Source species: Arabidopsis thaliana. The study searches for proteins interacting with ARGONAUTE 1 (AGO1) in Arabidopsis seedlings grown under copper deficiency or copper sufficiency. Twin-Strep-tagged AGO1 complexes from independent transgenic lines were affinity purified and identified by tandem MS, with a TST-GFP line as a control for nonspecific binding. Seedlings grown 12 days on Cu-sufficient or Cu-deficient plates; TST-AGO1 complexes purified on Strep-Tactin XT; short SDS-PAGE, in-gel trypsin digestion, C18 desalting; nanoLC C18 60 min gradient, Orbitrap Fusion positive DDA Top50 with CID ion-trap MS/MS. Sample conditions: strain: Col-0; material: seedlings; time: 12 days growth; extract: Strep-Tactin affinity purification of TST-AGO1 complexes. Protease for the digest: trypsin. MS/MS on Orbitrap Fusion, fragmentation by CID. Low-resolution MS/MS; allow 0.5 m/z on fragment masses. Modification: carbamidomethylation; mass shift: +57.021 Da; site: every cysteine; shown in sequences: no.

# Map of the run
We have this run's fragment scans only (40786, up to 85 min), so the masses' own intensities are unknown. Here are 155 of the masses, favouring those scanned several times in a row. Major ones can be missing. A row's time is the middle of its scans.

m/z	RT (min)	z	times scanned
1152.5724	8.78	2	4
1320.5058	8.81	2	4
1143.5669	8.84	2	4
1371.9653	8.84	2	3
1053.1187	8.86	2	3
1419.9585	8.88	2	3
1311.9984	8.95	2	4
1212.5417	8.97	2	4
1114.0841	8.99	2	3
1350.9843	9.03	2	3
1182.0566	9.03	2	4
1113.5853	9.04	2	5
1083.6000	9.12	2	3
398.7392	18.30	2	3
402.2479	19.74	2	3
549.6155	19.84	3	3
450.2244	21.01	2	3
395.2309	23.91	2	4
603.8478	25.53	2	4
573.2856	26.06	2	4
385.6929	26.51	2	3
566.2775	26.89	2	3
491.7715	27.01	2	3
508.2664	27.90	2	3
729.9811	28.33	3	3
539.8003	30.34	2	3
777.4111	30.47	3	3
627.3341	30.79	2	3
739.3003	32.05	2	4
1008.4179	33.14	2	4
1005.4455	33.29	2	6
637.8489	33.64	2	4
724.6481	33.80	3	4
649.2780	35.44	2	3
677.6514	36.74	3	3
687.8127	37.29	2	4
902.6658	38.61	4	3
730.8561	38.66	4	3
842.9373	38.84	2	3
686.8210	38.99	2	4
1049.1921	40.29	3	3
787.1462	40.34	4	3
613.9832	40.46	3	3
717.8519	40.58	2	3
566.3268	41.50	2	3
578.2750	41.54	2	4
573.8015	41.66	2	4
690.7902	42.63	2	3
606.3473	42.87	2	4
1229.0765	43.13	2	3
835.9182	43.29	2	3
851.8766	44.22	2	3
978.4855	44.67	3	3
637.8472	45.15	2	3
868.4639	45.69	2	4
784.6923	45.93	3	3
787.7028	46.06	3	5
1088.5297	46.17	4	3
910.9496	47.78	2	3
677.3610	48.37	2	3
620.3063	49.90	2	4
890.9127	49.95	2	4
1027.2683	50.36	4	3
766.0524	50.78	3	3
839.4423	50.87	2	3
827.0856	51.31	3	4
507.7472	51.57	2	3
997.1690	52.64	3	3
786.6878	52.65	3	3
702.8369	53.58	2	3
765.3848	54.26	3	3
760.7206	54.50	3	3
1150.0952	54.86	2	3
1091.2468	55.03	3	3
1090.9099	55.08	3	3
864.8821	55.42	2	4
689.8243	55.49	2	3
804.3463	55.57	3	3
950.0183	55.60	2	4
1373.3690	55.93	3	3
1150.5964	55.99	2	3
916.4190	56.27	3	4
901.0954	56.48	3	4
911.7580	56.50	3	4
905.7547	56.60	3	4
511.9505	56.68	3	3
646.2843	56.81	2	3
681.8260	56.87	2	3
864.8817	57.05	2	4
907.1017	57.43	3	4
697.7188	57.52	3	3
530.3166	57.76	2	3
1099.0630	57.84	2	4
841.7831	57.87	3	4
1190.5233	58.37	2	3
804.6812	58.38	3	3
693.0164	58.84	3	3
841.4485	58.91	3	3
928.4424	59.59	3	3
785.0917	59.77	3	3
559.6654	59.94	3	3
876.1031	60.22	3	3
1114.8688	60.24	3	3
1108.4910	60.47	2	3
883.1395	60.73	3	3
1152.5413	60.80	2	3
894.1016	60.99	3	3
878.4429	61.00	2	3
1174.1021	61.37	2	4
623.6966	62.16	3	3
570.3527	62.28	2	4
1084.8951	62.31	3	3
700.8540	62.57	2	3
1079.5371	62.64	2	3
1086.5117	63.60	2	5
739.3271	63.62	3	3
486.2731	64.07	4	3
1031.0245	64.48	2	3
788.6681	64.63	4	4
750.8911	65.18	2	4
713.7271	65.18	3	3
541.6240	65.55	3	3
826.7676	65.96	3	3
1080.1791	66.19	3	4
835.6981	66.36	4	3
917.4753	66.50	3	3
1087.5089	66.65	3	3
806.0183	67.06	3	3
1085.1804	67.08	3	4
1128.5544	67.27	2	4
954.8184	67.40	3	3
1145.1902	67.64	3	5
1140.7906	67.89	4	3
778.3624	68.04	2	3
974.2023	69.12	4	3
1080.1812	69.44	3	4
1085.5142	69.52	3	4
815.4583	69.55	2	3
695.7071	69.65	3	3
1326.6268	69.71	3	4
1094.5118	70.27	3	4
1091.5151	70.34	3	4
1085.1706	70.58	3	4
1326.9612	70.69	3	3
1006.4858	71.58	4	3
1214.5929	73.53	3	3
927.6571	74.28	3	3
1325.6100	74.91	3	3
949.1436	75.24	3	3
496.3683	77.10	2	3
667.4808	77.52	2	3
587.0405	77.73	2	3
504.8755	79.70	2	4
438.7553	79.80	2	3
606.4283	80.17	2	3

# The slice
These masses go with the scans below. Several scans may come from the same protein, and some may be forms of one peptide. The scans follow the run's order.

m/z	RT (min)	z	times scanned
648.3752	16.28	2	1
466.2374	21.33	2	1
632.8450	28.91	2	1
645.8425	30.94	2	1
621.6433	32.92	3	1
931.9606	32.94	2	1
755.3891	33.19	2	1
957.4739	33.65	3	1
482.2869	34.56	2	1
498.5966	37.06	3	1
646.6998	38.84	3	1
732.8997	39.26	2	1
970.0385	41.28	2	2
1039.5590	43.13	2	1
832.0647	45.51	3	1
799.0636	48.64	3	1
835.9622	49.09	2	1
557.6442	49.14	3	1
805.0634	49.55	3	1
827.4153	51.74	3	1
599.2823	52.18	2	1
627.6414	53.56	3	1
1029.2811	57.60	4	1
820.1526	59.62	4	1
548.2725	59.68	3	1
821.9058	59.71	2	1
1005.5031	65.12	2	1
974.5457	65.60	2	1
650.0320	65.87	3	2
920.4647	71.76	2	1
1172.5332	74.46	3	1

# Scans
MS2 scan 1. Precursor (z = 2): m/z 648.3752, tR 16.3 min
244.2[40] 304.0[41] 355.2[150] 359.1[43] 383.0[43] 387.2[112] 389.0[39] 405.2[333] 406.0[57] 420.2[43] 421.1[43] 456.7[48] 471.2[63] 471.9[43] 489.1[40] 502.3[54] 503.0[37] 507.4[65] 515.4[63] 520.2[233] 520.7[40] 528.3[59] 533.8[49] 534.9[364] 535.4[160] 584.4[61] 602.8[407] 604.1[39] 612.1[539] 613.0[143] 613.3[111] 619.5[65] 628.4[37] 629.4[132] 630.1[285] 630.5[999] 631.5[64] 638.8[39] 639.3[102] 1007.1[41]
Likeliest peptide: no peptide assigned

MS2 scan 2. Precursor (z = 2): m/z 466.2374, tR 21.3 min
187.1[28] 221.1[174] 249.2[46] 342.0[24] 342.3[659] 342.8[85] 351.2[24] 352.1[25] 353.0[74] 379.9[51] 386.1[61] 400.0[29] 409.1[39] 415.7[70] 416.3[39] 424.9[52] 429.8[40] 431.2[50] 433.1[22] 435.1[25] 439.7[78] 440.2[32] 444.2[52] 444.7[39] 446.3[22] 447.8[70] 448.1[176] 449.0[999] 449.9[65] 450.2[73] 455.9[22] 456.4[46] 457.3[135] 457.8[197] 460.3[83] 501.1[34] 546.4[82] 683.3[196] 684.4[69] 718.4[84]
Likeliest peptide: TFHDLNGK
Probability correct: 98%
Also possible: none in contention
Fragment assignments: 187.1 y2-NH3, 221.1 a2, 249.2 b2, 342.3 y6++, 386.1 b3, 415.7 y7++, 431.2 y4, 457.3 parent-H2O++, 501.1 b4, 546.4 y5, 683.3 y6, 684.4 y6 isotope

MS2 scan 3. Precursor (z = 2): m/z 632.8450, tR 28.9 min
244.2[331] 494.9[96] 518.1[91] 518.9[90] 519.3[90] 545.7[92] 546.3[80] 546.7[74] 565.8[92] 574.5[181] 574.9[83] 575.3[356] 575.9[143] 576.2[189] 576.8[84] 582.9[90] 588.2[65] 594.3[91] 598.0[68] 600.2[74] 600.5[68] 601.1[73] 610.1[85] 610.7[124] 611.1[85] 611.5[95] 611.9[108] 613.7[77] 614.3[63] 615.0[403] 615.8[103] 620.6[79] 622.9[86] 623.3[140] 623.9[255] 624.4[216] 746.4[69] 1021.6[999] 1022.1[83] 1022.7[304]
Likeliest peptide: IYAIDTKTDPK
Probability correct: 90%
Also possible: none in contention
Fragment assignments: 244.2 y2, 494.9 y9++, 588.2 y5, 623.9 parent-H2O++, 1021.6 b9

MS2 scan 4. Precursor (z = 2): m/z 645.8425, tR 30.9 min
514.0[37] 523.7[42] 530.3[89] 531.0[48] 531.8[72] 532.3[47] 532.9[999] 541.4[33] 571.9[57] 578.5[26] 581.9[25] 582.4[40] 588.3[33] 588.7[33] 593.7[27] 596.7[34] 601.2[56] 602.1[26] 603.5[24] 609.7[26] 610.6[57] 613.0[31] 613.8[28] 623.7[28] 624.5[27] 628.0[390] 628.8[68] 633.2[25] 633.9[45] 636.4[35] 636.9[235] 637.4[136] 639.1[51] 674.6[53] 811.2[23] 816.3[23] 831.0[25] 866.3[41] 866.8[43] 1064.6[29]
Likeliest peptide: none found

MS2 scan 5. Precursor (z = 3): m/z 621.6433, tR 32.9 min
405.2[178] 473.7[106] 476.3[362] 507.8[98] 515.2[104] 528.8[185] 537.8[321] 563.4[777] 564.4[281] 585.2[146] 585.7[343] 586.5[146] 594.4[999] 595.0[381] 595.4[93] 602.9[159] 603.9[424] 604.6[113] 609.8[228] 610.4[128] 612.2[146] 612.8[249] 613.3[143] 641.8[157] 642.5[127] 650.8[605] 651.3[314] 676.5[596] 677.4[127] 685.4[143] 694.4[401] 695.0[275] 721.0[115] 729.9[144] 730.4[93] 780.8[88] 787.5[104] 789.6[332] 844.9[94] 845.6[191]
Likeliest peptide: SSDPKSQDTQLLSATER
Probability correct: 99%
Also possible: none in contention
Fragment assignments: 405.2 y3, 473.7 b9++, 476.3 y4, 528.8 b10-H2O++, 537.8 b10++, 563.4 y5, 564.4 y5 isotope, 594.4 b11++, 650.8 b12++, 676.5 y6, 677.4 y6 isotope, 685.4 b13-H2O++, 694.4 b13++, 721.0 b14-H2O++, 729.9 b14++ or y13-H2O++, 730.4 b7, 780.8 b15++, 787.5 y14++, 789.6 y7, 844.9 b16++ or y15++

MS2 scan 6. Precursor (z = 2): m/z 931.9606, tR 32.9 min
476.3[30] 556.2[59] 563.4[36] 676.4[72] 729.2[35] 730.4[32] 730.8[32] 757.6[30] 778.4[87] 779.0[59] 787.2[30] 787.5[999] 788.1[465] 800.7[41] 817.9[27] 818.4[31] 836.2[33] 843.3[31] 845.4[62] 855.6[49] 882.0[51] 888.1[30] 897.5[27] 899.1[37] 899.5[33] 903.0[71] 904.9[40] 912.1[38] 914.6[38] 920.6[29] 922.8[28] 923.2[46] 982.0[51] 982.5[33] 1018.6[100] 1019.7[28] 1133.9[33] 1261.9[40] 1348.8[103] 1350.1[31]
The same neutral mass as scan 5, at another charge and at about the same time. Shared peaks include that scan's y4, y5, y6 and y14++.
Likeliest peptide: SSDPKSQDTQLLSATER
Probability correct: 99%
Also possible: none in contention
Fragment assignments: 476.3 y4, 563.4 y5, 676.4 y6, 778.4 y14-H2O++, 787.5 y14++, 845.4 b8, 899.5 y8-H2O, 923.2 parent-H2O++, 1018.6 y9, 1019.7 y9 isotope, 1348.8 y12

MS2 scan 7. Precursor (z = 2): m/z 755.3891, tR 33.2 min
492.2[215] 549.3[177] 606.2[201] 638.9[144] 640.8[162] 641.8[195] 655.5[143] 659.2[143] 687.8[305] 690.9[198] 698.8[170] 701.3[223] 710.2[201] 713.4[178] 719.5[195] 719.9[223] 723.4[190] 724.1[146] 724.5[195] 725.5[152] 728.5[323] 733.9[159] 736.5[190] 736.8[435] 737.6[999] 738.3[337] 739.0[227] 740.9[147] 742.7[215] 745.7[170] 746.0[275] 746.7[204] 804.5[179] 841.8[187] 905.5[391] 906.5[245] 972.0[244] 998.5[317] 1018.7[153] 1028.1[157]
Likeliest peptide: M[+15.9949]SKEITALAPSSMK
Probability correct: 90%
Also possible: none in contention
Fragment assignments: 492.2 b4, 549.3 y5, 746.7 parent-H2O++, 804.5 y8, 905.5 y9, 906.5 y9 isotope, 1018.7 y10

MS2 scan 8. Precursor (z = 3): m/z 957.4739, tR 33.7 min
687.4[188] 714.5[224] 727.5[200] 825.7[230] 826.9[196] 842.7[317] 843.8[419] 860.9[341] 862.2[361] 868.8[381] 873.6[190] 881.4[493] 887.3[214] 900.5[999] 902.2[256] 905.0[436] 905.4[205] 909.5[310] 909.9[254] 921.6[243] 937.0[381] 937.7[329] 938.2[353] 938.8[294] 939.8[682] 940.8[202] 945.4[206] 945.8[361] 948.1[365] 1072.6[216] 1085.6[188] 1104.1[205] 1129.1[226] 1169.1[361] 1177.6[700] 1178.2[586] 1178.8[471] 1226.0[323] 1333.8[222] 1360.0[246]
Likeliest peptide: GSFPKPSGFGAGTSAPRPQSNDSHQLSR
Probability correct: 60%
Also possible: none in contention
Fragment assignments: 727.5 y6, 887.3 b9-H2O, 905.4 b9, 909.5 y26+++, 945.4 b10-NH3, 1072.6 b22++ or b12-H2O, 1085.6 y21++, 1129.1 y22++, 1177.6 y23++

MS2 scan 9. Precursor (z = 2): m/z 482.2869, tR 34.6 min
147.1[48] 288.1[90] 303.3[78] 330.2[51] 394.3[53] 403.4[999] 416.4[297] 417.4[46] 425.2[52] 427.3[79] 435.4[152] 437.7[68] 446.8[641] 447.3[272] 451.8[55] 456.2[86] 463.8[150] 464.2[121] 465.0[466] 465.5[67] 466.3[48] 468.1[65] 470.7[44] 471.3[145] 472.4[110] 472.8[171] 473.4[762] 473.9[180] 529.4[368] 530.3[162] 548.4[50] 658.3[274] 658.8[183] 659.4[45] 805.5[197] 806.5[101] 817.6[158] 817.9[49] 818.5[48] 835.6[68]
Likeliest peptide: ASFELLRK
Probability correct: 99%
Also possible: none in contention
Fragment assignments: 147.1 y1, 288.1 b3-H2O, 303.3 y2, 394.3 y6-H2O++, 403.4 y6++, 416.4 y3, 435.4 b4, 446.8 y7++, 473.4 parent-H2O++, 529.4 y4, 548.4 b5, 658.3 y5, 805.5 y6, 806.5 y6 isotope, 817.6 b7

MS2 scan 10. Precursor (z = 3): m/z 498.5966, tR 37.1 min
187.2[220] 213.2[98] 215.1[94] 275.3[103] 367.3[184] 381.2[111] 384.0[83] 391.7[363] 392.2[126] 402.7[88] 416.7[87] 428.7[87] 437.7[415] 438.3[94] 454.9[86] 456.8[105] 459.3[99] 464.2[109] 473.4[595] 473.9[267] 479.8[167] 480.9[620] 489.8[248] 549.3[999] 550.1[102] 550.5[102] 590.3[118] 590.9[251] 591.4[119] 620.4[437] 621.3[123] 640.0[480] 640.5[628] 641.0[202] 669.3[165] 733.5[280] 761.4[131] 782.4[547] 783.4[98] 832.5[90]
Likeliest peptide: MSKEITALAPSSMK
Probability correct: 90%
Also possible: none in contention
Fragment assignments: 275.3 y5++, 367.3 y7++, 381.2 b7++, 402.7 y8++, 437.7 b8++, 459.3 b4-NH3, 473.4 b9++, 549.3 y5, 550.1 y5 isotope, 620.4 y6, 621.3 y6 isotope, 733.5 y7, 761.4 b7

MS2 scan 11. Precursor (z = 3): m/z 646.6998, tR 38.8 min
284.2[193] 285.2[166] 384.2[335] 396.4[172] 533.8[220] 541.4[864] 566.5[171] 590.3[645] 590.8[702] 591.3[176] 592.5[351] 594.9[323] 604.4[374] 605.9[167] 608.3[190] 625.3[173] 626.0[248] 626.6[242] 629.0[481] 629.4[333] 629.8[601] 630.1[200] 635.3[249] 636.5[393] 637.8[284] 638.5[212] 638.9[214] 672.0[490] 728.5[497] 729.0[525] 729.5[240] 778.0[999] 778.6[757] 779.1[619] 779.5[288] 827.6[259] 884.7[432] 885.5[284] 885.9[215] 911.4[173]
Likeliest peptide: GINVVNGTSVNNGGKPLGIK
Probability correct: 90%
Also possible: none in contention
Fragment assignments: 384.2 b4, 590.3 y18+++, 592.5 y12++, 638.5 y6-NH3, 728.5 y15++, 778.0 y16++, 827.6 y17++, 884.7 y18++

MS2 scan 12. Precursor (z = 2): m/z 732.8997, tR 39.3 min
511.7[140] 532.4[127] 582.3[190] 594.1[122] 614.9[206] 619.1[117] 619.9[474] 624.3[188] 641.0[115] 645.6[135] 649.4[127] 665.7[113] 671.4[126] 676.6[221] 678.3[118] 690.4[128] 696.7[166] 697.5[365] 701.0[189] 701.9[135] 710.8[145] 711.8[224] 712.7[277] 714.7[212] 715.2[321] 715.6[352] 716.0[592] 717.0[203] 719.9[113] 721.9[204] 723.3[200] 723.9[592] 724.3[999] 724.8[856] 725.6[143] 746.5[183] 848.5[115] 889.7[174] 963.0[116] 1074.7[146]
Likeliest peptide: ISSSGSVTTIAGGISK
Probability correct: 90%
Also possible: none in contention
Fragment assignments: 532.4 y6, 676.6 y15++, 724.3 parent-H2O++, 724.8 parent-NH3++, 746.5 y8

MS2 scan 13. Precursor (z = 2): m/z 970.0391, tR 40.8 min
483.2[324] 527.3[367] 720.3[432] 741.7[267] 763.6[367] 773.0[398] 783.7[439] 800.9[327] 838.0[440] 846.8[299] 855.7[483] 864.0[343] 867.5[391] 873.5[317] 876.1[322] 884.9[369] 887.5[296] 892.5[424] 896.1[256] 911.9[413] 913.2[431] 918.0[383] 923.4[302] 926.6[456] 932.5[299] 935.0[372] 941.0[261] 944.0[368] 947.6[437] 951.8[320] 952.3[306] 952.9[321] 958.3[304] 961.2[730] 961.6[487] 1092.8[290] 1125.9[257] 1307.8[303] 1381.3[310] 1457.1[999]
Likeliest peptide: unknown

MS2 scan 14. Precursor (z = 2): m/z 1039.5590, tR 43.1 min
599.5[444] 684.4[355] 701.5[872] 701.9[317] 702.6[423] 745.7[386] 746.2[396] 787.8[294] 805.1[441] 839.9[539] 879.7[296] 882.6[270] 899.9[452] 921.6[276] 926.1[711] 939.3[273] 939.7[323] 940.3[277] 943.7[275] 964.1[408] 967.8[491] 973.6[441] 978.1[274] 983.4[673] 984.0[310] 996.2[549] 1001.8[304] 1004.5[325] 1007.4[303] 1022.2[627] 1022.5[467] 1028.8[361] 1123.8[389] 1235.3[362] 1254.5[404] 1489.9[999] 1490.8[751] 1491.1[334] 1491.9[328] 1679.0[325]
Likeliest peptide: LSSISTPTEIQGYPIKSEK
Probability correct: 90%
Also possible: none in contention
Fragment assignments: 701.5 y6, 745.7 y13++, 921.6 y8, 939.7 y17++, 983.4 y18++, 1489.9 y13, 1490.8 y13 isotope

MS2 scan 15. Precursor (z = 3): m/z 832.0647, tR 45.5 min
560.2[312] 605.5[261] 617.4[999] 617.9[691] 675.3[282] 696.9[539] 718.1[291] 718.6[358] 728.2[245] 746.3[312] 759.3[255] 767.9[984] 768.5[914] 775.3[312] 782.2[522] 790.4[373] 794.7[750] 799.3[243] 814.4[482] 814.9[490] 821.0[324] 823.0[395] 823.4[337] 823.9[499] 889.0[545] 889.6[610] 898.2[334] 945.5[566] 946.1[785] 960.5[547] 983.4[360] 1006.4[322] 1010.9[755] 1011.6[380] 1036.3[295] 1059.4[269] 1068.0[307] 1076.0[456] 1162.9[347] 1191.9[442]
Likeliest peptide: IGSSEMLIEGEDVRVSSTDANER
Probability correct: 90%
Also possible: none in contention
Fragment assignments: 605.5 b6, 617.4 y11++, 675.3 y12++, 718.1 b7, 767.9 y14++, 799.3 b15-H2O++, 889.0 y16++, 945.5 y17++, 946.1 b18++, 960.5 b9, 1010.9 y18++, 1076.0 y19++, 1162.9 y21++

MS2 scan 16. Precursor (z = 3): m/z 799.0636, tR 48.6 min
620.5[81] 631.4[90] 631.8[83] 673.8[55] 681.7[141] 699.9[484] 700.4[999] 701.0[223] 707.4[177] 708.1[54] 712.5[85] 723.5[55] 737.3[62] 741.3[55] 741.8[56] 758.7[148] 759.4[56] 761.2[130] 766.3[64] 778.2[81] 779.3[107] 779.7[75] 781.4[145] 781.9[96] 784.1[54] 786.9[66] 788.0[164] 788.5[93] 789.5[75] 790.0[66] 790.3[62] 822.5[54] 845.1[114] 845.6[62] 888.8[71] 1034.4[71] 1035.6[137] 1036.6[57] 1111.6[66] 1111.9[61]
Likeliest peptide: FLHDPSKDTGYVGSALSSNMIR
Probability correct: 60%
Also possible: none in contention
Fragment assignments: 620.5 y5, 631.4 b11++, 700.4 b13-H2O++, 707.4 y6, 712.5 y20+++, 788.5 b15++, 845.1 b16++, 1035.6 y10, 1036.6 y10 isotope

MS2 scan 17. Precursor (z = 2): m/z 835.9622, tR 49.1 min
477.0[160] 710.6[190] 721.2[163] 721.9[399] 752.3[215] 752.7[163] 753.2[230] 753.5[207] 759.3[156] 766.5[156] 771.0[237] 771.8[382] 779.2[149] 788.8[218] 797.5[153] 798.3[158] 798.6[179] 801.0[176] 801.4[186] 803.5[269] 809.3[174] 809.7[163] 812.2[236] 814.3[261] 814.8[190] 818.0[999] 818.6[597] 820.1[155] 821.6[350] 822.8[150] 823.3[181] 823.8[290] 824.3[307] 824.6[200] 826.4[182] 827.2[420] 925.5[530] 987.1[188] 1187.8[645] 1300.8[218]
Likeliest peptide: EKLIYVTALYSGTGR
Probability correct: 99%
Also possible: none in contention
Fragment assignments: 753.5 y7, 771.8 y14++, 824.3 y8, 827.2 parent-H2O++, 925.5 y9, 1187.8 y11, 1300.8 y12

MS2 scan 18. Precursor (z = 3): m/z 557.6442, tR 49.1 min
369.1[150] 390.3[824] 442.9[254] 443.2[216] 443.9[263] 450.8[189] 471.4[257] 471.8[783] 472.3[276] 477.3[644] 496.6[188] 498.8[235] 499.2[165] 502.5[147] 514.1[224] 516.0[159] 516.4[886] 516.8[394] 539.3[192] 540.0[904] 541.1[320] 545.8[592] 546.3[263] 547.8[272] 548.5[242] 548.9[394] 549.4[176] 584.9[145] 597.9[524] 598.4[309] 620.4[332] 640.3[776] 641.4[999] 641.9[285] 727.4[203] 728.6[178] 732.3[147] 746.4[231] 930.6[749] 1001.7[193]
Likeliest peptide: EKLIYVTALYSGTGR
Probability correct: 90%
Also possible: none in contention
Fragment assignments: 390.3 y4, 450.8 b8-H2O++, 477.3 y5, 516.4 b9++, 597.9 b10++, 640.3 y6, 641.4 b11++, 746.4 b6

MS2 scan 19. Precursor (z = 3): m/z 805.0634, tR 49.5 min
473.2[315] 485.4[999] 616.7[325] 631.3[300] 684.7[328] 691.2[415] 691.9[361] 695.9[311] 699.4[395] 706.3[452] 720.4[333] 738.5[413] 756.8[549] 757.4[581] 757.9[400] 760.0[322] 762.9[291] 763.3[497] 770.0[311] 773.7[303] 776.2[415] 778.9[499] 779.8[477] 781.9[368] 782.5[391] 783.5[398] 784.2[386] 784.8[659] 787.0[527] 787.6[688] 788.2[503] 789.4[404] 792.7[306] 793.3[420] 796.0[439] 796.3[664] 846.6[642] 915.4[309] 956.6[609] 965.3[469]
Likeliest peptide: GSPYKAVGEDGNTYQFDVPQIK
Probability correct: 90%
Also possible: none in contention
Fragment assignments: 485.4 y4, 699.4 y6, 720.4 b14++, 763.3 y13++, 846.6 y7, 915.4 b17++, 965.3 b18++

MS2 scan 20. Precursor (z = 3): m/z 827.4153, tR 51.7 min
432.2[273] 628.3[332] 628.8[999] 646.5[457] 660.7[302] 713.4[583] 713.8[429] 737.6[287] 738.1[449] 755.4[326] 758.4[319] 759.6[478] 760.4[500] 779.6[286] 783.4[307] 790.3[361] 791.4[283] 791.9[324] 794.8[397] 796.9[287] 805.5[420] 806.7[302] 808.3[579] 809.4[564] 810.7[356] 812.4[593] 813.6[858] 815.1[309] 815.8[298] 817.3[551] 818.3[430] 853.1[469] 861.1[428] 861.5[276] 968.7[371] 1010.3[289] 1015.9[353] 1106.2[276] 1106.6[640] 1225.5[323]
Likeliest peptide: SSSSVEKN[+0.9840]YELPDGQVITIGAER
Probability correct: 25%
Also possible: SSSSVEKNYELPDGQ[+0.9840]VITIGAER - 25%
Fragment assignments (best match): 432.2 y4, 628.8 y12++, 646.5 y6, 759.6 y7, 861.5 b16++, 968.7 b18++, 1225.5 b11

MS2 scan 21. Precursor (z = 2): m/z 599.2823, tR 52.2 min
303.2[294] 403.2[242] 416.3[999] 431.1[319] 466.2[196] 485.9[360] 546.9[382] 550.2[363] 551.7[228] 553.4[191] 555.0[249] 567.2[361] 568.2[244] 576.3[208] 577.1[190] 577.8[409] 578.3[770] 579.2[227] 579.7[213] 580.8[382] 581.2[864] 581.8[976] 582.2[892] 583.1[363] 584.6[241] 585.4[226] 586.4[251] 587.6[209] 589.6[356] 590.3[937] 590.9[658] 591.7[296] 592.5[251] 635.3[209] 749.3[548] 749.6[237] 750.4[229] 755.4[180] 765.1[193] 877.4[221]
Likeliest peptide: EGDFFGELQR
Probability correct: 75%
Also possible: none in contention
Fragment assignments: 303.2 y2, 416.3 y3, 431.1 b4-H2O, 578.3 b5-H2O, 579.2 b5-H2O isotope, 590.3 parent-H2O++, 635.3 b6-H2O, 749.3 y6, 877.4 b8-H2O

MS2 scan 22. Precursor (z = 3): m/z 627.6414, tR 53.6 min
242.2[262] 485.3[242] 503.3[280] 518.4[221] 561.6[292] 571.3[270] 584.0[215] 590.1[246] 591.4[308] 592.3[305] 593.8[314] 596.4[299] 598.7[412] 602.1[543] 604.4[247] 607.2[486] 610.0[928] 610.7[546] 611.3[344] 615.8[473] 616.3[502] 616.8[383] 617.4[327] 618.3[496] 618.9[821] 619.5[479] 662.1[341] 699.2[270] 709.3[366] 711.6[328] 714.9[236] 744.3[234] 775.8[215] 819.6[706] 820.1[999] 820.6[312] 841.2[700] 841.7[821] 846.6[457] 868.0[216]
Likeliest peptide: AVGEDGNTYQFDVPQIK
Probability correct: 90%
Also possible: none in contention
Fragment assignments: 242.2 y2-H2O, 485.3 y4, 518.4 b10++, 699.2 b13++ or y6, 744.3 b8, 846.6 y7, 868.0 b16++

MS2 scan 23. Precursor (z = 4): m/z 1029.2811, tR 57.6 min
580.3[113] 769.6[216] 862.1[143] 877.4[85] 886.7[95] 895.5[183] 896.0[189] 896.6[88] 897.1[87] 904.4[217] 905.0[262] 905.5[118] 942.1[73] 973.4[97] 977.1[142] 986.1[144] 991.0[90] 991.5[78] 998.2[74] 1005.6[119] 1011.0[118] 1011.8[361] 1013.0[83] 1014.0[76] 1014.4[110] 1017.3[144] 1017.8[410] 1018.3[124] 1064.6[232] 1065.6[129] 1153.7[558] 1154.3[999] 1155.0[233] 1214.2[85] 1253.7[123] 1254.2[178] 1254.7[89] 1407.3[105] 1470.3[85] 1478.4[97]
Likeliest peptide: SDEVNHAPTIPGSSNTSLPSQSNAPRPLVPPGFASTILEK selected as M+1
Probability correct: 35%
Also possible: SDEVNHAPTIPGSSNTSLPSQSN[+0.9840]APRPLVPPGFASTILEK - 10%
Fragment assignments (best match): 580.3 y11++, 769.6 y22+++, 904.4 b18++, 1017.3 y30+++, 1064.6 b10, 1065.6 b10 isotope, 1153.7 y22++, 1253.7 y24++

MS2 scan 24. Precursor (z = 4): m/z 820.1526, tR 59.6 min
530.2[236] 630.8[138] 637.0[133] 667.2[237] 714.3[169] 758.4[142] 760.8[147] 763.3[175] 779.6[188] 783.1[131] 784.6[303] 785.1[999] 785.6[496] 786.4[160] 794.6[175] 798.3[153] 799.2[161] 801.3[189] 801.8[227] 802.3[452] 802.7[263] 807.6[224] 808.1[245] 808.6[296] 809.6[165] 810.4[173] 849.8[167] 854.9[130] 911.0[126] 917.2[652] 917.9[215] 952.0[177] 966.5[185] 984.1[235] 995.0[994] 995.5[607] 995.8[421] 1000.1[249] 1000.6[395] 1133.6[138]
Likeliest peptide: YMSFPGSHNQEPEVAFNISDKLAALNSGPR selected as M+1
Probability correct: 90%
Also possible: none in contention
Fragment assignments: 530.2 y5, 667.2 y19+++, 714.3 y7, 785.6 y8, 786.4 y8 isotope, 801.8 y15++, 917.2 y26+++, 952.0 y18++, 995.0 y28+++, 1000.1 y19++

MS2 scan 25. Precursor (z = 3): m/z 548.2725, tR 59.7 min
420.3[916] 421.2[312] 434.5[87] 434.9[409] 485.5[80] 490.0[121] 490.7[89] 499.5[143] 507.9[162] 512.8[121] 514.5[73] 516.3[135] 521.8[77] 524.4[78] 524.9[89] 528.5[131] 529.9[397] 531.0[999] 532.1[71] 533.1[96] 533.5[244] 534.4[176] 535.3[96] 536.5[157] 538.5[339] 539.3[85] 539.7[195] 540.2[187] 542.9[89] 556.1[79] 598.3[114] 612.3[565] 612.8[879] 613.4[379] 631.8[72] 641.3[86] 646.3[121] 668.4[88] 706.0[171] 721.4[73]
Likeliest peptide: KNDFDFTELLGESK
Probability correct: 90%
Also possible: none in contention
Fragment assignments: 420.3 y4, 421.2 y4 isotope, 434.9 b7++, 499.5 b8++, 516.3 y5-NH3, 533.5 y5, 556.1 b9++, 612.8 b10++, 631.8 b11-H2O++, 646.3 y6

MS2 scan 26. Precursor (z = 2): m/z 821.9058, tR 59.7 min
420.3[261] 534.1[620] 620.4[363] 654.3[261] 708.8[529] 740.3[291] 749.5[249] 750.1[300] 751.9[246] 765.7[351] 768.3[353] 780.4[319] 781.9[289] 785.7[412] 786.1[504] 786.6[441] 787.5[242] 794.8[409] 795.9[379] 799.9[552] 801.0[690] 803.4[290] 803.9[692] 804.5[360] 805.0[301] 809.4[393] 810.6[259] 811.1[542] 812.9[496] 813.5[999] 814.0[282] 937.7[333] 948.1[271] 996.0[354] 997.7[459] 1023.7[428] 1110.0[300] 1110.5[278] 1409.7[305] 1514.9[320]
Likeliest peptide: KNDFDFTELLGESK
Probability correct: 90%
Also possible: none in contention
Fragment assignments: 420.3 y4, 620.4 b5, 749.5 b6-H2O, 812.9 parent-H2O++, 997.7 b8, 1023.7 y9, 1110.5 b9, 1409.7 b12, 1514.9 y13

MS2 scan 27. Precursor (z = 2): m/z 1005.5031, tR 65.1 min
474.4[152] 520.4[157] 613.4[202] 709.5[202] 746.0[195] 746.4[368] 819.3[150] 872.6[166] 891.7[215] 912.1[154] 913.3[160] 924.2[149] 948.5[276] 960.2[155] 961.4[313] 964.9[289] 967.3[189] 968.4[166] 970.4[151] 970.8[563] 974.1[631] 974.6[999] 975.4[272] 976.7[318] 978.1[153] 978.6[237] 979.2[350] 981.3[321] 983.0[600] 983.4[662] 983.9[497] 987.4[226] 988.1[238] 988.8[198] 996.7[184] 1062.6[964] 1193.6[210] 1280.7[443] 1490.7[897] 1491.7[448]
Likeliest peptide: FGVSEPISMGGPTEFDVIK
Probability correct: 90%
Also possible: none in contention
Fragment assignments: 474.4 y4, 520.4 b5, 746.0 y14++, 948.5 y8 or b9, 987.4 b10-H2O, 996.7 parent-H2O++, 1062.6 y10, 1193.6 y11, 1280.7 y12, 1490.7 y14, 1491.7 y14 isotope

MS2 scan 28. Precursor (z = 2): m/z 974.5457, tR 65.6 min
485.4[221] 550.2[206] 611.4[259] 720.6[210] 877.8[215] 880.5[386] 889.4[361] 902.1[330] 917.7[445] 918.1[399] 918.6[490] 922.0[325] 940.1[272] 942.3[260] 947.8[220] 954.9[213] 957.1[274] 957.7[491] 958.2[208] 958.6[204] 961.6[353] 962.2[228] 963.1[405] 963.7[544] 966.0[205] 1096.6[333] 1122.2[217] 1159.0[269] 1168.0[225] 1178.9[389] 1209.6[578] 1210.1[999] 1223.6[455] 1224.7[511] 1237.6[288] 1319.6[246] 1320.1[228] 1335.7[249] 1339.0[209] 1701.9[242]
Likeliest peptide: GLLSLLQGADKLQTFDTK
Probability correct: 90%
Also possible: none in contention
Fragment assignments: 611.4 y5, 889.4 y16++, 1096.6 b11, 1209.6 b12, 1223.6 y11

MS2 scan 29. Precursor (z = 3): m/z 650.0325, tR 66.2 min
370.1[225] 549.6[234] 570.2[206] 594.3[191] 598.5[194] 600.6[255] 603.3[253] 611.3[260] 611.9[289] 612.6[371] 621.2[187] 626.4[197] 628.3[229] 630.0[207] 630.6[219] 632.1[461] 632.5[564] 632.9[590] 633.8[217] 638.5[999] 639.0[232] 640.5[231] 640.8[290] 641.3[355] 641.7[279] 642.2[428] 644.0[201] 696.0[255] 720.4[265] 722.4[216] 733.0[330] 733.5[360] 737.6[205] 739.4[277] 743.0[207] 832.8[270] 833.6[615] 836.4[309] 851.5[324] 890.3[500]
Likeliest peptide: GLLSLLQGADKLQTFDTK
Probability correct: 90%
Also possible: none in contention
Fragment assignments: 594.3 y5-NH3, 611.3 y5, 612.6 y11++, 720.4 b14++, 722.4 y6-NH3, 733.0 y13++, 739.4 y6, 832.8 y15++

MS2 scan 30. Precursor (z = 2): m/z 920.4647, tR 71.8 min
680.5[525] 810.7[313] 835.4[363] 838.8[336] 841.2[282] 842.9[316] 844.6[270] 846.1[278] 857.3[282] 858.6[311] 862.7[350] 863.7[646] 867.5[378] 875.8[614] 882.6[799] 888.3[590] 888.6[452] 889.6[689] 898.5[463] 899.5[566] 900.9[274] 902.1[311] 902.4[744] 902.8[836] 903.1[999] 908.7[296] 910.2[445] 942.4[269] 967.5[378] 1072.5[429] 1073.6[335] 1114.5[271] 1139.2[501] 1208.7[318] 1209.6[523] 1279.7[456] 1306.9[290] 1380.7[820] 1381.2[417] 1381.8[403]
Likeliest peptide: M[+15.9949]GVGVTAEAQSIFDALSK
Probability correct: 60%
Also possible: none in contention
Fragment assignments: 680.5 y6, 942.4 b10-H2O, 1208.7 y11, 1279.7 y12, 1380.7 y13

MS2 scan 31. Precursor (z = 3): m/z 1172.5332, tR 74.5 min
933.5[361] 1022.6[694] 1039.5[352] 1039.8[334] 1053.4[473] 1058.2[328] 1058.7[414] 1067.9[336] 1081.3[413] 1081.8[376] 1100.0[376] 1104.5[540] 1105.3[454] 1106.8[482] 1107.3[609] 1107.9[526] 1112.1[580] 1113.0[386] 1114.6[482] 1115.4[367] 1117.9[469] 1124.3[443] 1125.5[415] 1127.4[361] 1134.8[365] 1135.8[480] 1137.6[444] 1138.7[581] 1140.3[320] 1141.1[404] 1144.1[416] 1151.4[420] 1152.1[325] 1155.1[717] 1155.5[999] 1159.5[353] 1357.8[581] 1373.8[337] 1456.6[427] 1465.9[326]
Likeliest peptide: no reliable match

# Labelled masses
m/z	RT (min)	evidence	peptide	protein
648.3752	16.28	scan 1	unknown	-
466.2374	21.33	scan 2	TFHDLNGK	RBGD2
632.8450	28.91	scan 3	IYAIDTKTDPK	SBP2
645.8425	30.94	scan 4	unknown	-
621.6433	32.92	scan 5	SSDPKSQDTQLLSATER	CBE1
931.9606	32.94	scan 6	SSDPKSQDTQLLSATER	CBE1
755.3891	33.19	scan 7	M[+15.9949]SKEITALAPSSMK	ACT7 (or a close relative)
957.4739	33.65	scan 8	GSFPKPSGFGAGTSAPRPQSNDSHQLSR (uncertain)	CBE1, if the peptide is right
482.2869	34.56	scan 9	ASFELLRK	CBE1
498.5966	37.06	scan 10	MSKEITALAPSSMK	ACT7 (or a close relative)
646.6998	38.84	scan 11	GINVVNGTSVNNGGKPLGIK	CBE1
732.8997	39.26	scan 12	ISSSGSVTTIAGGISK	Teneurin NHL domain-containing protein (A0A654EHN8)
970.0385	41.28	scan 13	unknown	-
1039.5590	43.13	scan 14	LSSISTPTEIQGYPIKSEK	CBE1
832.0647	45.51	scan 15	IGSSEMLIEGEDVRVSSTDANER	CBE1
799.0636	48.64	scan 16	FLHDPSKDTGYVGSALSSNMIR (uncertain)	SBP2, if the peptide is right
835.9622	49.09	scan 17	EKLIYVTALYSGTGR	SBP2
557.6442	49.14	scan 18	EKLIYVTALYSGTGR	SBP2
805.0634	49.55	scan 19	GSPYKAVGEDGNTYQFDVPQIK	SBP2
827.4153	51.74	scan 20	SSSSVEKN[+0.9840]YELPDGQVITIGAER (only a guess)	ACT7, if the peptide is right
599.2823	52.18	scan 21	EGDFFGELQR (uncertain)	PAPS1, if the peptide is right
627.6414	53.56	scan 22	AVGEDGNTYQFDVPQIK	SBP2
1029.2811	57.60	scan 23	SDEVNHAPTIPGSSNTSLPSQSNAPRPLVPPGFASTILEK selected as M+1 (only a guess)	CBE1, if the peptide is right
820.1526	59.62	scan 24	YMSFPGSHNQEPEVAFNISDKLAALNSGPR selected as M+1	CBE1
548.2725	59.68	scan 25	KNDFDFTELLGESK	CBE1
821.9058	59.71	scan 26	KNDFDFTELLGESK	CBE1
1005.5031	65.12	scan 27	FGVSEPISMGGPTEFDVIK	PAPS1
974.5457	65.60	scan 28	GLLSLLQGADKLQTFDTK	CBE1
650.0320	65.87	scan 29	GLLSLLQGADKLQTFDTK	CBE1
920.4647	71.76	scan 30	M[+15.9949]GVGVTAEAQSIFDALSK (uncertain)	AD domain-containing protein (A0A178WHV7), if the peptide is right
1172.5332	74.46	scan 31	unknown	-

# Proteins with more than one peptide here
- Scans 3, 17, 18, 19 and 22: 4 peptides of Selenium-binding protein 2 (SBP2, Q93WN0). These scans cover residues 38-52, 118-128 and 373-394 of its 487 residues. Scan 16 may belong here too.
- Scans 5, 6, 9, 11, 14, 15, 24, 25, 26, 28 and 29: 8 peptides of Chorismate synthase (CBE1, Q56YR0). These scans cover residues 230-237, 255-268, 338-380, 404-422, 506-523, 619-635 and 745-774 of its 991 residues. Scans 8 and 23 may belong here too.